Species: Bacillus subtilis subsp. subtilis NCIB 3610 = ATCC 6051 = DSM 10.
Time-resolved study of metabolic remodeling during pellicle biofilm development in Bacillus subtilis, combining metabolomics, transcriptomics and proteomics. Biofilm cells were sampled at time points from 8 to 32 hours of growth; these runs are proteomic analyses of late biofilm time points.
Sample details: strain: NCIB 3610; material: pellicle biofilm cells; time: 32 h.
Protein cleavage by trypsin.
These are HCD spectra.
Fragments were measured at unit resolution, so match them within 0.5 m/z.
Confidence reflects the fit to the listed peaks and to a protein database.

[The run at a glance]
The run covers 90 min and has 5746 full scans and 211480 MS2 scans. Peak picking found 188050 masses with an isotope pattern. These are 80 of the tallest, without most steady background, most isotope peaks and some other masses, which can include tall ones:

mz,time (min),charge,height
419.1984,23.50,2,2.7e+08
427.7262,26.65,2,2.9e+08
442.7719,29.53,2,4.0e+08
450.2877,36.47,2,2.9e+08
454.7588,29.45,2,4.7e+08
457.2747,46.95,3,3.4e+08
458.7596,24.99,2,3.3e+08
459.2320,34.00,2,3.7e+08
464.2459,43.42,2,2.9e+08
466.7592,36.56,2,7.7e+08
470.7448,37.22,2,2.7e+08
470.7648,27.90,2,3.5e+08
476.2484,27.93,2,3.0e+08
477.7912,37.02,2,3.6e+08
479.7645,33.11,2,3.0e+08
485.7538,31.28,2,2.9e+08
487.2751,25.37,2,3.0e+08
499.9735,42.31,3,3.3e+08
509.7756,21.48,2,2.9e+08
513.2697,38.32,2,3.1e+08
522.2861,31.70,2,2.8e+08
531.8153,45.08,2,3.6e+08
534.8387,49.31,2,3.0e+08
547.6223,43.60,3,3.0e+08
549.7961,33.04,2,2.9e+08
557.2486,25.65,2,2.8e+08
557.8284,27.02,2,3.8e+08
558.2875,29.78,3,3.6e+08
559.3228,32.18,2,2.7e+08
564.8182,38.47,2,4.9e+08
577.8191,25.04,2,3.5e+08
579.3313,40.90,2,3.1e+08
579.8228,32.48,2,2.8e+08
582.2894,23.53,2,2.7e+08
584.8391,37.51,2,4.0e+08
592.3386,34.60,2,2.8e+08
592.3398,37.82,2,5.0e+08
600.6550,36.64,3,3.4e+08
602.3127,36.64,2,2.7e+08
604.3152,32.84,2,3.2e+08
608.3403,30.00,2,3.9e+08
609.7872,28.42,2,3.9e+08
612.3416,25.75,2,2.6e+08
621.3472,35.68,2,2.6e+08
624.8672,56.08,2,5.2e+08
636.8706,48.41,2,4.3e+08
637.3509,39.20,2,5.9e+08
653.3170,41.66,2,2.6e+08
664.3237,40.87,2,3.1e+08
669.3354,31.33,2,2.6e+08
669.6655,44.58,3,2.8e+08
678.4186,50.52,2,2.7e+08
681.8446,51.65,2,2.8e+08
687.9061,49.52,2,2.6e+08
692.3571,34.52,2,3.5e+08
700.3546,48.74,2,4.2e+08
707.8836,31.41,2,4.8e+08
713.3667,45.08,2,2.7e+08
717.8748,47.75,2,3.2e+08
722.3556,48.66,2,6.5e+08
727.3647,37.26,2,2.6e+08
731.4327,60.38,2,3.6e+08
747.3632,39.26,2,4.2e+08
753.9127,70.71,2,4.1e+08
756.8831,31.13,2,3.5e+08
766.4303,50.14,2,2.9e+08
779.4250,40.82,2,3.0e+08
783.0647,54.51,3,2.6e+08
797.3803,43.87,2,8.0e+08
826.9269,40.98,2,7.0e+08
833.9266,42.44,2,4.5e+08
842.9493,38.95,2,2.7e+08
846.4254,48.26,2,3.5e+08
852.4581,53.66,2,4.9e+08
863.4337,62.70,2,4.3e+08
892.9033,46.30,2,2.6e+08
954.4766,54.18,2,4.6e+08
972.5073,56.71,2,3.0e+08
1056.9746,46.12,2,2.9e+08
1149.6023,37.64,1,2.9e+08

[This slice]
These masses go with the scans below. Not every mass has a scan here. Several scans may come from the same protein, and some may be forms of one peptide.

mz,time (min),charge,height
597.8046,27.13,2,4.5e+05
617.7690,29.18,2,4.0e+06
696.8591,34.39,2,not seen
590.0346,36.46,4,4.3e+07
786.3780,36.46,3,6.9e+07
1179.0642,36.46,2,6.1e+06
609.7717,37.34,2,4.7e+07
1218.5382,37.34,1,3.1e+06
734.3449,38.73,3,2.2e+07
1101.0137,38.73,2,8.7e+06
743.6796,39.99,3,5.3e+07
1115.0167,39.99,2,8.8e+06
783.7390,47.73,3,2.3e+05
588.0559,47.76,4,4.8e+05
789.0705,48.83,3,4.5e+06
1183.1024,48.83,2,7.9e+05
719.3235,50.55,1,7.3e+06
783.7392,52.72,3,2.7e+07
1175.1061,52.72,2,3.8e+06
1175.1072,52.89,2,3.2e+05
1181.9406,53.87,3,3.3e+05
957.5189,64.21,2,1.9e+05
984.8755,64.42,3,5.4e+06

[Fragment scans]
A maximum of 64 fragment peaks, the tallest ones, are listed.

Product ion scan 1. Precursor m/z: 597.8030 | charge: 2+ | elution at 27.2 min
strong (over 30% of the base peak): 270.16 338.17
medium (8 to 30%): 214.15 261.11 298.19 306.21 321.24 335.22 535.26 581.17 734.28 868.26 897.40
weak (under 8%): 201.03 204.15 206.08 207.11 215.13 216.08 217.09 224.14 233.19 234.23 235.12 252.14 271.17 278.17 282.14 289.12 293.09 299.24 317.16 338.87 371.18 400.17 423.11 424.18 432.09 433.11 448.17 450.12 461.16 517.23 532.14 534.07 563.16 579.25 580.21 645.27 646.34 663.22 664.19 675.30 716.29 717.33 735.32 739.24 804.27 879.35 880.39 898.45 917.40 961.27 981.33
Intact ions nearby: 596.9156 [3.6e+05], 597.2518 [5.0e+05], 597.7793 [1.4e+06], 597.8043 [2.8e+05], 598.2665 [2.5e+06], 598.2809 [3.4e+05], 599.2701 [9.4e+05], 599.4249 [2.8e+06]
Peaks accounted for: {"234.23": "y2 +SK", "335.22": "y3 +T", "448.17": "y4 +L", "535.26": "y5 +S", "663.22": "y6 +Q", "734.28": "y7 +A", "897.40": "y8 +Y", "298.19": "b3 +DT[Dehydrated]V", "461.16": "b4 +Y", "532.14": "b5 +A", "961.27": "b9", "217.09": "y2-NH3", "317.16": "y3-H2O", "517.23": "y5-H2O", "645.27": "y6-H2O", "646.34": "y6-NH3", "716.29": "y7-H2O", "717.33": "y7-NH3", "879.35": "y8-H2O", "270.16": "a3", "664.19": "y6 M+1", "735.32": "y7 M+1", "898.45": "y8 M+1"}
Peptide call: DT[Dehydrated]VYAQSLTSK, tentative or D[Dehydrated]TVYAQSLTSK, doubtful
Positional isomers that this scan does not fully resolve.

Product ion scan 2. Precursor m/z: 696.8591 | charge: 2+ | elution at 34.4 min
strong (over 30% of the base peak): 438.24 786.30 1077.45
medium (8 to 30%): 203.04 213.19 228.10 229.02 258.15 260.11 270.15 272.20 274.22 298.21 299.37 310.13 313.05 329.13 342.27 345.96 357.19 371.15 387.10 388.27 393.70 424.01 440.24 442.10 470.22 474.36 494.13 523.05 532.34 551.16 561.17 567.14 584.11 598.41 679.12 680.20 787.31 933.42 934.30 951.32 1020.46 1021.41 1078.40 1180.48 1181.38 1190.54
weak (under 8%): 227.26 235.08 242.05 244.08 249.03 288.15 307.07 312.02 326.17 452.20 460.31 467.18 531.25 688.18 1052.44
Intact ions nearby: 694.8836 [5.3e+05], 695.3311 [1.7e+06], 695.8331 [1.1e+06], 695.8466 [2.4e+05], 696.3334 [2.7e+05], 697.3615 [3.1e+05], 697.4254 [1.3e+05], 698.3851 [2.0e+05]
Peaks accounted for: {"274.22": "y2 +VR", "474.36": "y4 +AE", "561.17": "y5 +S", "786.30": "y7 +PQ", "393.70": "y7++", "933.42": "y8 +F", "467.18": "y8++", "1020.46": "y9 +S", "1077.45": "y10 +G", "1190.54": "y11 +I", "203.04": "b2 +TT", "460.31": "b5 +IGS", "298.21": "b3-H2O", "442.10": "b5-H2O", "288.15": "a3", "787.31": "y7 M+1", "934.30": "y8 M+1", "1078.40": "y10 M+1"}
Peptide call: TTIGSFPQSAEVR, confident

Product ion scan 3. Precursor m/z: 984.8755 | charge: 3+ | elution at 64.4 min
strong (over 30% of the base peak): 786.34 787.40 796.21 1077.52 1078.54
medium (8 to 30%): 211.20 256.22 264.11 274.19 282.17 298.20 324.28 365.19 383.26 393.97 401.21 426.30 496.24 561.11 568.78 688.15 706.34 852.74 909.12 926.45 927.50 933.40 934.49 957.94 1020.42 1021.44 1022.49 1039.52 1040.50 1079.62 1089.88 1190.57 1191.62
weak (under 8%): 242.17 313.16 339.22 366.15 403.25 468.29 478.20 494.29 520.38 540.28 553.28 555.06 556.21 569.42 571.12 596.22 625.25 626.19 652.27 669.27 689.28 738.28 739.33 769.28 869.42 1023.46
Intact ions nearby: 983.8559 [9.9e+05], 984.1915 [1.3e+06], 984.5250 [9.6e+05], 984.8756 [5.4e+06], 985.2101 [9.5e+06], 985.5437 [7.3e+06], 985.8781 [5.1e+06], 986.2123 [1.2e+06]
Relative to scan 2, this peptide measures about 1559.90 Da heavier. Recurring here: scan 2's y2, y5, y7, y8, y9, y10 and y11.
Peaks accounted for: {"274.19": "y2 +VR", "403.25": "y3 +E", "561.11": "y5 +SA", "786.34": "y7 +PQ", "933.40": "y8 +F", "1020.42": "y9 +S", "1077.52": "y10 +G", "1190.57": "y11 +I", "796.21": "y15++", "852.74": "y16++ +L", "909.12": "y17++ +L", "298.20": "b3 +LAL", "426.30": "b4 +Q", "540.28": "b5 +N", "669.27": "b6 +E", "869.42": "b8 +SL", "926.45": "b9 +G", "1039.52": "b10 +L", "568.78": "b11++ +P", "256.22": "y2-H2O", "769.28": "y7-NH3", "652.27": "b6-NH3", "957.94": "y18++ or b19-H2O++", "787.40": "y7 M+1", "927.50": "b9 M+1", "934.49": "y8 M+1", "1040.50": "b10 M+1", "1078.54": "y10 M+1", "1191.62": "y11 M+1"}
Peptide call: LALQNESLGLPLLPTTTIGSFPQSAEVR, confident

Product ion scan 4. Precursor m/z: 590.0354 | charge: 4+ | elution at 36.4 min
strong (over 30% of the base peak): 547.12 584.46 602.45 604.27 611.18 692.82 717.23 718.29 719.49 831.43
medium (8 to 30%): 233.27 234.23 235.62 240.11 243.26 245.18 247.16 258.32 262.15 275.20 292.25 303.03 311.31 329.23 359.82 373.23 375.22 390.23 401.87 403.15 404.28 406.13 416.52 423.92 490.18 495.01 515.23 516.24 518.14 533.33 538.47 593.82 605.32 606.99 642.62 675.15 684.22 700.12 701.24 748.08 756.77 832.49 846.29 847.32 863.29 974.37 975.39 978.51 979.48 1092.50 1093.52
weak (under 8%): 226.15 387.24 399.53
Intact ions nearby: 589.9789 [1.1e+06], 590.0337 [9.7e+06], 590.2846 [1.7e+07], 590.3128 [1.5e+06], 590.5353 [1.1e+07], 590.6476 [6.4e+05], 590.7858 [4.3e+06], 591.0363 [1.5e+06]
Peaks accounted for: {"303.03": "y2 +KR", "404.28": "y3 +T", "533.33": "y4 +E", "604.27": "y5 +A", "718.29": "y6 +N", "831.43": "y7 +I", "978.51": "y8 +F", "1092.50": "y9 +N", "547.12": "y9++", "611.18": "y10++ +Q", "692.82": "y11++ +Y", "329.23": "b3 +KAE", "515.23": "b4 +W", "258.32": "b4++", "602.45": "b5 +S", "717.23": "b6 +D", "846.29": "b7 +E", "423.92": "b7++", "974.37": "b8 +Q", "387.24": "y3-NH3", "516.24": "b4 M+1", "605.32": "y5 M+1", "719.49": "y6 M+1", "832.49": "y7 M+1", "847.32": "b7 M+1", "975.39": "b8 M+1", "979.48": "y8 M+1", "1093.52": "y9 M+1"}
Peptide call: KAEWSDEQYQNFINAETKR, confident

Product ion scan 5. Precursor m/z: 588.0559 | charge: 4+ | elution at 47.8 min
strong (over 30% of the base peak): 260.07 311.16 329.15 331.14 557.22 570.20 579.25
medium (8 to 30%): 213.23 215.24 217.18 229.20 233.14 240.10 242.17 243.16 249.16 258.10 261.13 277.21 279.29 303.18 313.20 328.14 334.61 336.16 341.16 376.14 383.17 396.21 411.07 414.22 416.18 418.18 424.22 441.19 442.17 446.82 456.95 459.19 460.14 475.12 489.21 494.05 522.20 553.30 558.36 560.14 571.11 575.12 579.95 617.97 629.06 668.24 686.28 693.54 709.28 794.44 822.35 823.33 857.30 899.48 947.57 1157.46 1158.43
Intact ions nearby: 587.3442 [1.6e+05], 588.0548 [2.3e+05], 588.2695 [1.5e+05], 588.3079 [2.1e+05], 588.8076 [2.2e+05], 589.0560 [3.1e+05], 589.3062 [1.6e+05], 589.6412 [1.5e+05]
Peaks accounted for: {"575.12": "y5", "260.07": "b2 +C[Carbamidomethyl]V", "416.18": "b3 +R", "709.28": "b6 +PPV", "822.35": "b7 +I", "1157.46": "b10 +YGD", "579.25": "b10++", "629.06": "b11++ +V", "693.54": "b12++ +E", "329.15": "y3-H2O", "557.22": "y5-H2O", "686.28": "y6-H2O", "570.20": "b10-H2O++", "558.36": "y5-H2O M+1"}
Peptide call: C[Carbamidomethyl]VRPPVIYGDVEFIEPMTVK, confident

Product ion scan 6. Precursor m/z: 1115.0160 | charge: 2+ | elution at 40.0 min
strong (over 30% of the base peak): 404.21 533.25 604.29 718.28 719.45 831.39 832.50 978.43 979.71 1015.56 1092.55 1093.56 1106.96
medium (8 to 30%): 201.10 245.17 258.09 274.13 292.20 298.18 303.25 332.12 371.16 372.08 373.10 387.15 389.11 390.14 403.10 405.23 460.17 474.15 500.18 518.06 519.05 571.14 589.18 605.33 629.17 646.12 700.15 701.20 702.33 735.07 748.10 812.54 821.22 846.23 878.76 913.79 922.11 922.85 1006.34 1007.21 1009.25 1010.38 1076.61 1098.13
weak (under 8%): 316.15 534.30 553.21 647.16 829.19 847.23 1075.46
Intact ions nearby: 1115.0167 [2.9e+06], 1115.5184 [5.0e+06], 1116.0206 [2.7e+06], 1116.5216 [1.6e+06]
Against scan 4, the neutral mass is about 128.10 Da lighter. Shared peaks include scan 4's y2, y3, y4, y5, y7, y8 and y9. Moved by the same mass: that scan's b3 to 201.10 (b2 here), b4 to 387.15 (b3 here), b5 to 474.15 (b4 here), b6 to 589.18 (b5 here), b8 to 846.23 (b7 here).
Peaks accounted for: {"303.25": "y2 +KR", "404.21": "y3 +T", "533.25": "y4 +E", "604.29": "y5 +A", "831.39": "y7 +IN", "978.43": "y8 +F", "1092.55": "y9 +N", "922.11": "y15++", "201.10": "b2 +AE", "387.15": "b3 +W", "474.15": "b4 +S", "589.18": "b5 +D", "846.23": "b7 +EQ", "1009.25": "b8 +Y", "1075.46": "y9-NH3", "571.14": "b5-H2O", "700.15": "b6-H2O", "829.19": "b7-NH3", "718.28": "y6 or b6", "1106.96": "prec-NH3++", "405.23": "y3 M+1", "534.30": "y4 M+1", "605.33": "y5 M+1", "847.23": "b7 M+1"}
Peptide call: AEWSDEQYQNFINAETKR, confident

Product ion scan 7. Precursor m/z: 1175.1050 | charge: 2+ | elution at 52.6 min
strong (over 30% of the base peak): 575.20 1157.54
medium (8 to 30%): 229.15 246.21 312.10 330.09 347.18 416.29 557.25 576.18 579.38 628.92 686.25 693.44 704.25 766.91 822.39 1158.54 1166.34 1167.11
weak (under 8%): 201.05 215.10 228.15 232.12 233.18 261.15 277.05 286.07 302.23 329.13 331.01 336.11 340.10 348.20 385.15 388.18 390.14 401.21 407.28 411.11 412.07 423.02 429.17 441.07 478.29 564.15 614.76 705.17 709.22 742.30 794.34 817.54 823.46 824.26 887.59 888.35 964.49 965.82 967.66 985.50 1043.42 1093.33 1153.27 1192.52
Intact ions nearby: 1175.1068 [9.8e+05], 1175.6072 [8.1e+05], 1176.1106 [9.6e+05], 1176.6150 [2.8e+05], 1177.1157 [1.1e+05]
Same neutral mass as scan 5, at another charge, but 5 min later. The peaks in common include that scan's b3, b6, b7, b10, b10++, b11++, b12++ and y5.
Peaks accounted for: {"246.21": "y2 +VK", "347.18": "y3 +T", "478.29": "y4 +M", "575.20": "y5 +P", "704.25": "y6 +E", "817.54": "y7 +I", "964.49": "y8 +F", "1192.52": "y10 +VE", "416.29": "b3 +C[Carbamidomethyl]VR", "709.22": "b6 +PPV", "822.39": "b7 +I", "985.50": "b8 +Y", "1157.54": "b10 +GD", "579.38": "b10++", "628.92": "b11++ +V", "693.44": "b12++ +E", "766.91": "b13++ +F", "228.15": "y2-H2O", "229.15": "y2-NH3", "329.13": "y3-H2O", "330.09": "y3-NH3", "557.25": "y5-H2O", "686.25": "y6-H2O", "232.12": "a2", "388.18": "a3", "794.34": "a7", "1166.34": "prec-H2O++", "576.18": "y5 M+1", "705.17": "y6 M+1", "823.46": "b7 M+1", "1158.54": "b10 M+1"}
Peptide call: C[Carbamidomethyl]VRPPVIYGDVEFIEPMTVK, confident

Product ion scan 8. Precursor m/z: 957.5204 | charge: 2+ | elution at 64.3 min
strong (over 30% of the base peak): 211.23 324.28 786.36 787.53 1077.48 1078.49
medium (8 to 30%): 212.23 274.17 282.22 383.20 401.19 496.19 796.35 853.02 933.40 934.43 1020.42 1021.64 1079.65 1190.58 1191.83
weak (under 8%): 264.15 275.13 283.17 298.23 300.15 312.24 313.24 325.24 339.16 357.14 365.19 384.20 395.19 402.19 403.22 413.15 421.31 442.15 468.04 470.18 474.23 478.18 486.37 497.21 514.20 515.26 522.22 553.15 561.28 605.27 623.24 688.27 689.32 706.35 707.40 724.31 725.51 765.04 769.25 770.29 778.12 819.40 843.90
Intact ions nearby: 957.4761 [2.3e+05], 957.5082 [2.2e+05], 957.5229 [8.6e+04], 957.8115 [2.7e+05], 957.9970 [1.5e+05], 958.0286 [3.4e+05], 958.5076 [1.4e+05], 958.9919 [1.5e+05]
Compared with scan 2, this peptide measures about 521.32 Da heavier. Recurring here: that scan's y2, y4, y5, y7, y8, y9, y10 and y11. Moved by the same mass: that scan's b2 to 724.31 (b7 here).
Peaks accounted for: {"274.17": "y2 +VR", "474.23": "y4 +AE", "561.28": "y5 +S", "689.32": "y6 +Q", "786.36": "y7 +P", "933.40": "y8 +F", "1020.42": "y9 +S", "1077.48": "y10 +G", "1190.58": "y11 +I", "796.35": "y15++", "211.23": "b2 +PL", "324.28": "b3 +L", "421.31": "b4 +P", "522.22": "b5 +T", "623.24": "b6 +T", "724.31": "b7 +T", "605.27": "b6-H2O", "706.35": "b7-H2O", "819.40": "b8-H2O"}
Peptide call: PLLPTTTIGSFPQSAEVR, confident

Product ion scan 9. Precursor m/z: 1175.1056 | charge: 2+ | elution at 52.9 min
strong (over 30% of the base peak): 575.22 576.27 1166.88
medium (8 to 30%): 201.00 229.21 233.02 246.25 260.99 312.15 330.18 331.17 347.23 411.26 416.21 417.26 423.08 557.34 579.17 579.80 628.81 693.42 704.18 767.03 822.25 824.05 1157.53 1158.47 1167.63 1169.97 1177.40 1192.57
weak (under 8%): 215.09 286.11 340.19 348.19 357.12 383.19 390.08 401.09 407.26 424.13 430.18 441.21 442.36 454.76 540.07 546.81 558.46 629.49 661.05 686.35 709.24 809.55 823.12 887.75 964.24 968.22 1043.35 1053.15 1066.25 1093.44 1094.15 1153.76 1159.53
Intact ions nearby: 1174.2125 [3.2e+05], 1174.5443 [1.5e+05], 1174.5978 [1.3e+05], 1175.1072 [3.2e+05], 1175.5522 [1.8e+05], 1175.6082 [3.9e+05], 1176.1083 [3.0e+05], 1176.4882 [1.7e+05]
The same precursor as scan 7 and at about the same time. The peaks in common include that scan's b11++, b12++, b13++, y2, y3, y5, y6 and y10.
Peaks accounted for: {"246.25": "y2 +VK", "347.23": "y3 +T", "575.22": "y5 +PM", "704.18": "y6 +E", "1093.44": "y9 +EFI", "1192.57": "y10 +V", "416.21": "b3 +C[Carbamidomethyl]VR", "709.24": "b6 +PPV", "822.25": "b7 +I", "1157.53": "b10 +YGD", "628.81": "b11++ +V", "693.42": "b12++ +E", "767.03": "b13++ +F", "229.21": "y2-NH3", "330.18": "y3-NH3", "557.34": "y5-H2O", "686.35": "y6-H2O", "1166.88": "prec-NH3++", "576.27": "y5 M+1"}
Peptide call: C[Carbamidomethyl]VRPPVIYGDVEFIEPMTVK, confident

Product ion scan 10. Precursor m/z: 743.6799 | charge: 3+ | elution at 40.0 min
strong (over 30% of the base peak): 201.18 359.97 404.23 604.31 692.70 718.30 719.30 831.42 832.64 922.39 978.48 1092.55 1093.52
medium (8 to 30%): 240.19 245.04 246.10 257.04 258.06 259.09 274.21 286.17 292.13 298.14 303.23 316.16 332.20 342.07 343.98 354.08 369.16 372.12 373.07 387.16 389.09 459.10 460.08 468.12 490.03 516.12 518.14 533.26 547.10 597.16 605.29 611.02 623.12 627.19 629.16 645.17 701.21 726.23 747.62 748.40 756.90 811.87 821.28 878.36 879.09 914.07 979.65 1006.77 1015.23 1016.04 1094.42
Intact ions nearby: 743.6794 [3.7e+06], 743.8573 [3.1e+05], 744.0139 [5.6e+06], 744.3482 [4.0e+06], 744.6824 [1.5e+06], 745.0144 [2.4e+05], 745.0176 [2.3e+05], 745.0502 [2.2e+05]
Same neutral mass as scan 6, at another charge and at about the same time. Shared peaks include scan 6's y2, y3, y4, y5, y7, y8, y9 and y15++.
Peaks accounted for: {"303.23": "y2 +KR", "404.23": "y3 +T", "533.26": "y4 +E", "604.31": "y5 +A", "831.42": "y7 +IN", "978.48": "y8 +F", "1092.55": "y9 +N", "547.10": "y9++", "611.02": "y10++ +Q", "692.70": "y11++ +Y", "878.36": "y14++ +DEQ", "922.39": "y15++ +S", "1015.23": "y16++ +W", "201.18": "b2 +AE", "387.16": "b3 +W", "286.17": "y2-NH3", "369.16": "b3-H2O", "718.30": "y6 or b6", "605.29": "y5 M+1", "979.65": "y8 M+1", "1093.52": "y9 M+1"}
Peptide call: AEWSDEQYQNFINAETKR, confident

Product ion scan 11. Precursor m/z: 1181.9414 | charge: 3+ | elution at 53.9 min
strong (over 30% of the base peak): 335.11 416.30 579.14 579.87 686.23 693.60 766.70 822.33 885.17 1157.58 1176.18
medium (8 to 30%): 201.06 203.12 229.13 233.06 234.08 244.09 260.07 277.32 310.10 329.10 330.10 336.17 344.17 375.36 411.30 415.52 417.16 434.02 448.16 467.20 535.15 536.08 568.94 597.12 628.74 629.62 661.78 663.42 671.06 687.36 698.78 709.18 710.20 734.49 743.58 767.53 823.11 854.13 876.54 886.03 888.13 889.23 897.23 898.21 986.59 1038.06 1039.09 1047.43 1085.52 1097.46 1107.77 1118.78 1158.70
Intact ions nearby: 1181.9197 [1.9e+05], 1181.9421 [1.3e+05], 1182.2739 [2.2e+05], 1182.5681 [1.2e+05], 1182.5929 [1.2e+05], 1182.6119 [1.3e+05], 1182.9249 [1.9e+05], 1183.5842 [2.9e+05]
Peaks accounted for: {"234.08": "y2 +SK", "335.11": "y3 +T", "448.16": "y4 +L", "535.15": "y5 +S", "663.42": "y6 +Q", "734.49": "y7 +A", "897.23": "y8 +Y", "1097.46": "y10 +TV", "885.17": "y16++", "260.07": "b2 +C[Carbamidomethyl]V", "416.30": "b3 +R", "709.18": "b6 +PPV", "822.33": "b7 +I", "1157.58": "b10 +YGD", "579.14": "b10++", "628.74": "b11++ +V", "693.60": "b12++ +E", "766.70": "b13++ +F", "888.13": "b15++ +IE", "671.06": "y12++ or y18+++", "417.16": "b3 M+1", "898.21": "y8 M+1", "1158.70": "b10 M+1"}
Peptide call: C[Carbamidomethyl]VRPPVIYGDVEFIEPMTVKDTVYAQSLTSK with an M+1 precursor, confident

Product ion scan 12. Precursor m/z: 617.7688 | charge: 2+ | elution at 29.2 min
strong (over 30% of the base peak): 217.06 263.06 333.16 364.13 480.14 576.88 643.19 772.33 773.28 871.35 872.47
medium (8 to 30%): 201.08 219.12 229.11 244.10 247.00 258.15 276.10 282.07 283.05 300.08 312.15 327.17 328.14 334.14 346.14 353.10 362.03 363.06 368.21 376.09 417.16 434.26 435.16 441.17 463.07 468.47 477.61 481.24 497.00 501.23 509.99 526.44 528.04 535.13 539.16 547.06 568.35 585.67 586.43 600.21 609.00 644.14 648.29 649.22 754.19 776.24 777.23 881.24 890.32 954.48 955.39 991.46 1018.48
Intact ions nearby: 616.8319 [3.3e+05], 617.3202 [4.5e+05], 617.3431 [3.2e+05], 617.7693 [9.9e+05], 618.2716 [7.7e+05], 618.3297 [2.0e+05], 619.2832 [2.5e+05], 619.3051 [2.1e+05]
Peaks accounted for: {"276.10": "y2 +EK", "333.16": "y3 +G", "480.14": "y4 +F", "643.19": "y5 +Y", "772.33": "y6 +E", "871.35": "y7 +V", "1018.48": "y8 +M[Oxidation]", "217.06": "b2 +TD", "364.13": "b3 +M[Oxidation]", "463.07": "b4 +V", "258.15": "y2-H2O", "346.14": "b3-H2O", "609.00": "prec-H2O++", "481.24": "y4 M+1", "644.14": "y5 M+1", "773.28": "y6 M+1", "872.47": "y7 M+1"}
Peptide call: TDM[Oxidation]VEYFGEK, confident

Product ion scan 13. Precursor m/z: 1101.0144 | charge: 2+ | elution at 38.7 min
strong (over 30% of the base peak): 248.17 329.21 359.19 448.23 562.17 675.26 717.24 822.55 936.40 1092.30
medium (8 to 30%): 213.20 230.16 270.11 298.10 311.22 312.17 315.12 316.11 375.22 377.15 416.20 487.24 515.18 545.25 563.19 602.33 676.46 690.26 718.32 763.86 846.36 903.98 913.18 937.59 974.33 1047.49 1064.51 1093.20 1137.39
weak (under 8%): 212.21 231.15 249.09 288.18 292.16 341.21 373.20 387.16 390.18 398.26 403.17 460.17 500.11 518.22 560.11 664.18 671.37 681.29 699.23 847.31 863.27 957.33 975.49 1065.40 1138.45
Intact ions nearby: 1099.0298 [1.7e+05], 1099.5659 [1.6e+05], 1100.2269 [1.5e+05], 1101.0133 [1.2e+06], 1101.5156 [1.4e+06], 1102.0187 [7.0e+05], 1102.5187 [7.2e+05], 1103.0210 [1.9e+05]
Relative to scan 4, this peptide measures about 156.10 Da lighter. Shared peaks include scan 4's b3, b4, b5, b6, b7 and b8. Moved by the same mass: scan 4's y3 to 248.17 (y2 here), y4 to 377.15 (y3 here), y5 to 448.23 (y4 here), y6 to 562.17 (y5 here), y7 to 675.26 (y6 here).
Peaks accounted for: {"248.17": "y2 +TK", "377.15": "y3 +E", "448.23": "y4 +A", "562.17": "y5 +N", "675.26": "y6 +I", "822.55": "y7 +F", "936.40": "y8 +N", "1064.51": "y9 +Q", "329.21": "b3 +KAE", "515.18": "b4 +W", "602.33": "b5 +S", "717.24": "b6 +D", "846.36": "b7 +E", "974.33": "b8 +Q", "1137.39": "b9 +Y", "690.26": "b11++ +QN", "763.86": "b12++ +F", "230.16": "y2-H2O", "545.25": "y5-NH3", "1047.49": "y9-NH3", "311.22": "b3-H2O", "699.23": "b6-H2O", "957.33": "b8-NH3", "487.24": "a4", "1092.30": "prec-H2O++", "563.19": "y5 M+1", "718.32": "b6 M+1", "847.31": "b7 M+1", "937.59": "y8 M+1", "975.49": "b8 M+1", "1065.40": "y9 M+1", "1138.45": "b9 M+1"}
Peptide call: KAEWSDEQYQNFINAETK, confident

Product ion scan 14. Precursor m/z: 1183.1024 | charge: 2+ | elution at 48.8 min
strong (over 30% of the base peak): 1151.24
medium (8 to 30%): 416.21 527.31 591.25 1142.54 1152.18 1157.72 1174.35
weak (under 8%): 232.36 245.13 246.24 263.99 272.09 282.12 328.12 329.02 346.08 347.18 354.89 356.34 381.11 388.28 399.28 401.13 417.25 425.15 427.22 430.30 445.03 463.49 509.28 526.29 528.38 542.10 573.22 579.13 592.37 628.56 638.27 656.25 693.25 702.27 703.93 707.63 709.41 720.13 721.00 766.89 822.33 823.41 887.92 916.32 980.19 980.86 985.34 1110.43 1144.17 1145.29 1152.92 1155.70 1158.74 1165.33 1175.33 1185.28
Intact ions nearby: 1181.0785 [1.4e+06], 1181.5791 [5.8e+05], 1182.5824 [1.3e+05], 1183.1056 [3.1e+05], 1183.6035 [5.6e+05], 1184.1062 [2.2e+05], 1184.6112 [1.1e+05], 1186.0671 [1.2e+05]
Against scan 9, this peptide measures about 15.99 Da heavier. Shared peaks include scan 9's b3, b6, b7, b10, y2 and y3. Shifted by that mass: that scan's y5 to 591.25, y6 to 720.13.
Peaks accounted for: {"246.24": "y2 +VK", "347.18": "y3 +T", "591.25": "y5 +PM[Oxidation]", "720.13": "y6 +E", "416.21": "b3 +C[Carbamidomethyl]VR", "709.41": "b6 +PPV", "822.33": "b7 +I", "1157.72": "b10 +YGD", "573.22": "y5-H2O", "399.28": "b3-NH3", "388.28": "a3", "1174.35": "prec-H2O++", "417.25": "b3 M+1", "721.00": "y6 M+1", "823.41": "b7 M+1", "1158.74": "b10 M+1"}
Peptide call: C[Carbamidomethyl]VRPPVIYGDVEFIEPM[Oxidation]TVK, confident

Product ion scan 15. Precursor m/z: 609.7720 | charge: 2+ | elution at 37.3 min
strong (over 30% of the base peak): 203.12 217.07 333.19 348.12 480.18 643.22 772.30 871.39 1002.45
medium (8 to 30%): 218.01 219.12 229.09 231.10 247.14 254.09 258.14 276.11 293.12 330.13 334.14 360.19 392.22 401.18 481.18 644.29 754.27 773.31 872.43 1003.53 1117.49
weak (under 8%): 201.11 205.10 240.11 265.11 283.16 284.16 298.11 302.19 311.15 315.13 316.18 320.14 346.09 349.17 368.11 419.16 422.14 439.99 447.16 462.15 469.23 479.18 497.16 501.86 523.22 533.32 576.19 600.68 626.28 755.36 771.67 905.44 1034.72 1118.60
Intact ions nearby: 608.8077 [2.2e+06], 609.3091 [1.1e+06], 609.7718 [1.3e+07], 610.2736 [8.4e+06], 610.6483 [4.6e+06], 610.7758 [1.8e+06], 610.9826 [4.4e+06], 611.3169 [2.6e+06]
Relative to scan 12, this peptide measures about 15.99 Da lighter. The peaks in common include scan 12's b2, y2, y3, y4, y5, y6 and y7. Shifted by that mass: scan 12's b3 to 348.12, b4 to 447.16, y8 to 1002.45.
Peaks accounted for: {"276.11": "y2 +EK", "333.19": "y3 +G", "480.18": "y4 +F", "643.22": "y5 +Y", "772.30": "y6 +E", "871.39": "y7 +V", "1002.45": "y8 +M", "501.86": "y8++", "1117.49": "y9 +D", "217.07": "b2 +TD", "348.12": "b3 +M", "447.16": "b4 +V", "576.19": "b5 +E", "258.14": "y2-H2O", "315.13": "y3-H2O", "316.18": "y3-NH3", "462.15": "y4-H2O", "626.28": "y5-NH3", "754.27": "y6-H2O", "330.13": "b3-H2O", "320.14": "a3", "419.16": "a4", "481.18": "y4 M+1", "644.29": "y5 M+1", "773.31": "y6 M+1", "872.43": "y7 M+1", "1003.53": "y8 M+1", "1118.60": "y9 M+1"}
Peptide call: TDMVEYFGEK, confident

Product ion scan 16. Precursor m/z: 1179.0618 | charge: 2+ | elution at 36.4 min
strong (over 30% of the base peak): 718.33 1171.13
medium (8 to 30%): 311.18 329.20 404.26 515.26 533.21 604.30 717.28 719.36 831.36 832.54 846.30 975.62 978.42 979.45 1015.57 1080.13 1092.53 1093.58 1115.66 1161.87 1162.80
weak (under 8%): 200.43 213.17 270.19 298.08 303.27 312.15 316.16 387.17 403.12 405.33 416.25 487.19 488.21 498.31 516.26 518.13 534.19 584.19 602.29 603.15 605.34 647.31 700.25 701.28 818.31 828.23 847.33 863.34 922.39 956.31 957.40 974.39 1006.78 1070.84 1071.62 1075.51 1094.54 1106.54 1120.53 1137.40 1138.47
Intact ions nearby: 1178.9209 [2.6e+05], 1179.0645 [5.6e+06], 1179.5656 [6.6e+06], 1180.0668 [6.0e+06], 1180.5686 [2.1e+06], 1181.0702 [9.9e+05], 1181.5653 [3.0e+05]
Same neutral mass as scan 4, at another charge and at about the same time. Recurring here: scan 4's y2, y3, y4, y5, y6, y7, y8 and y9.
Peaks accounted for: {"303.27": "y2 +KR", "404.26": "y3 +T", "533.21": "y4 +E", "604.30": "y5 +A", "718.33": "y6 +N", "831.36": "y7 +I", "978.42": "y8 +F", "1092.53": "y9 +N", "329.20": "b3 +KAE", "515.26": "b4 +W", "602.29": "b5 +S", "717.28": "b6 +D", "846.30": "b7 +E", "974.39": "b8 +Q", "1137.40": "b9 +Y", "387.17": "y3-NH3", "701.28": "y6-NH3", "1075.51": "y9-NH3", "311.18": "b3-H2O", "498.31": "b4-NH3", "584.19": "b5-H2O", "700.25": "b6-NH3", "828.23": "b7-H2O", "956.31": "b8-H2O", "957.40": "b8-NH3", "487.19": "a4", "818.31": "a7", "405.33": "y3 M+1", "534.19": "y4 M+1", "603.15": "b5 M+1", "605.34": "y5 M+1", "719.36": "y6 M+1", "832.54": "y7 M+1", "847.33": "b7 M+1"}
Peptide call: KAEWSDEQYQNFINAETKR, confident

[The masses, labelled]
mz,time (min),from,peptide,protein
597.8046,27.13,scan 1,DT[Dehydrated]VYAQSLTSK (site uncertain),metE
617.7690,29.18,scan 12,TDM[Oxidation]VEYFGEK,metE
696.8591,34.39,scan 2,TTIGSFPQSAEVR,metE
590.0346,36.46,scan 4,KAEWSDEQYQNFINAETKR,metE
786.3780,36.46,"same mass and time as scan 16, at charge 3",KAEWSDEQYQNFINAETKR,metE
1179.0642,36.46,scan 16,KAEWSDEQYQNFINAETKR,metE
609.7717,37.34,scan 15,TDMVEYFGEK,metE
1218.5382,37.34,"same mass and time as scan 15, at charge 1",TDMVEYFGEK,metE
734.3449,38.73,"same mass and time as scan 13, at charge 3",KAEWSDEQYQNFINAETK,metE
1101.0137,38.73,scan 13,KAEWSDEQYQNFINAETK,metE
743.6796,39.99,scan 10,AEWSDEQYQNFINAETKR,metE
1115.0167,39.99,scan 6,AEWSDEQYQNFINAETKR,metE
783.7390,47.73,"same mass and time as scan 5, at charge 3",C[Carbamidomethyl]VRPPVIYGDVEFIEPMTVK,metE
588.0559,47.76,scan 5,C[Carbamidomethyl]VRPPVIYGDVEFIEPMTVK,metE
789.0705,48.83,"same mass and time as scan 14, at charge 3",C[Carbamidomethyl]VRPPVIYGDVEFIEPM[Oxidation]TVK,metE
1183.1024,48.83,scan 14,C[Carbamidomethyl]VRPPVIYGDVEFIEPM[Oxidation]TVK,metE
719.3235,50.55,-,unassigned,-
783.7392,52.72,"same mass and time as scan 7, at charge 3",C[Carbamidomethyl]VRPPVIYGDVEFIEPMTVK,metE
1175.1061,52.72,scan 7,C[Carbamidomethyl]VRPPVIYGDVEFIEPMTVK,metE
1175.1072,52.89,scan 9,C[Carbamidomethyl]VRPPVIYGDVEFIEPMTVK,metE
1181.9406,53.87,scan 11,C[Carbamidomethyl]VRPPVIYGDVEFIEPMTVKDTVYAQSLTSK with an M+1 precursor,metE
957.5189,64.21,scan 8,PLLPTTTIGSFPQSAEVR,metE
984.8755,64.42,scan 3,LALQNESLGLPLLPTTTIGSFPQSAEVR,metE

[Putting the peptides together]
- Scans 1, 2, 3, 4, 5, 6, 7, 8, 9, 10, 11, 12, 13, 14, 15 and 16: 10 peptides of 5-methyltetrahydropteroyltriglutamate--homocysteine methyltransferase (metE, P80877). These scans cover residues 418-445, 453-471, 492-501 and 520-550 of its 762 residues.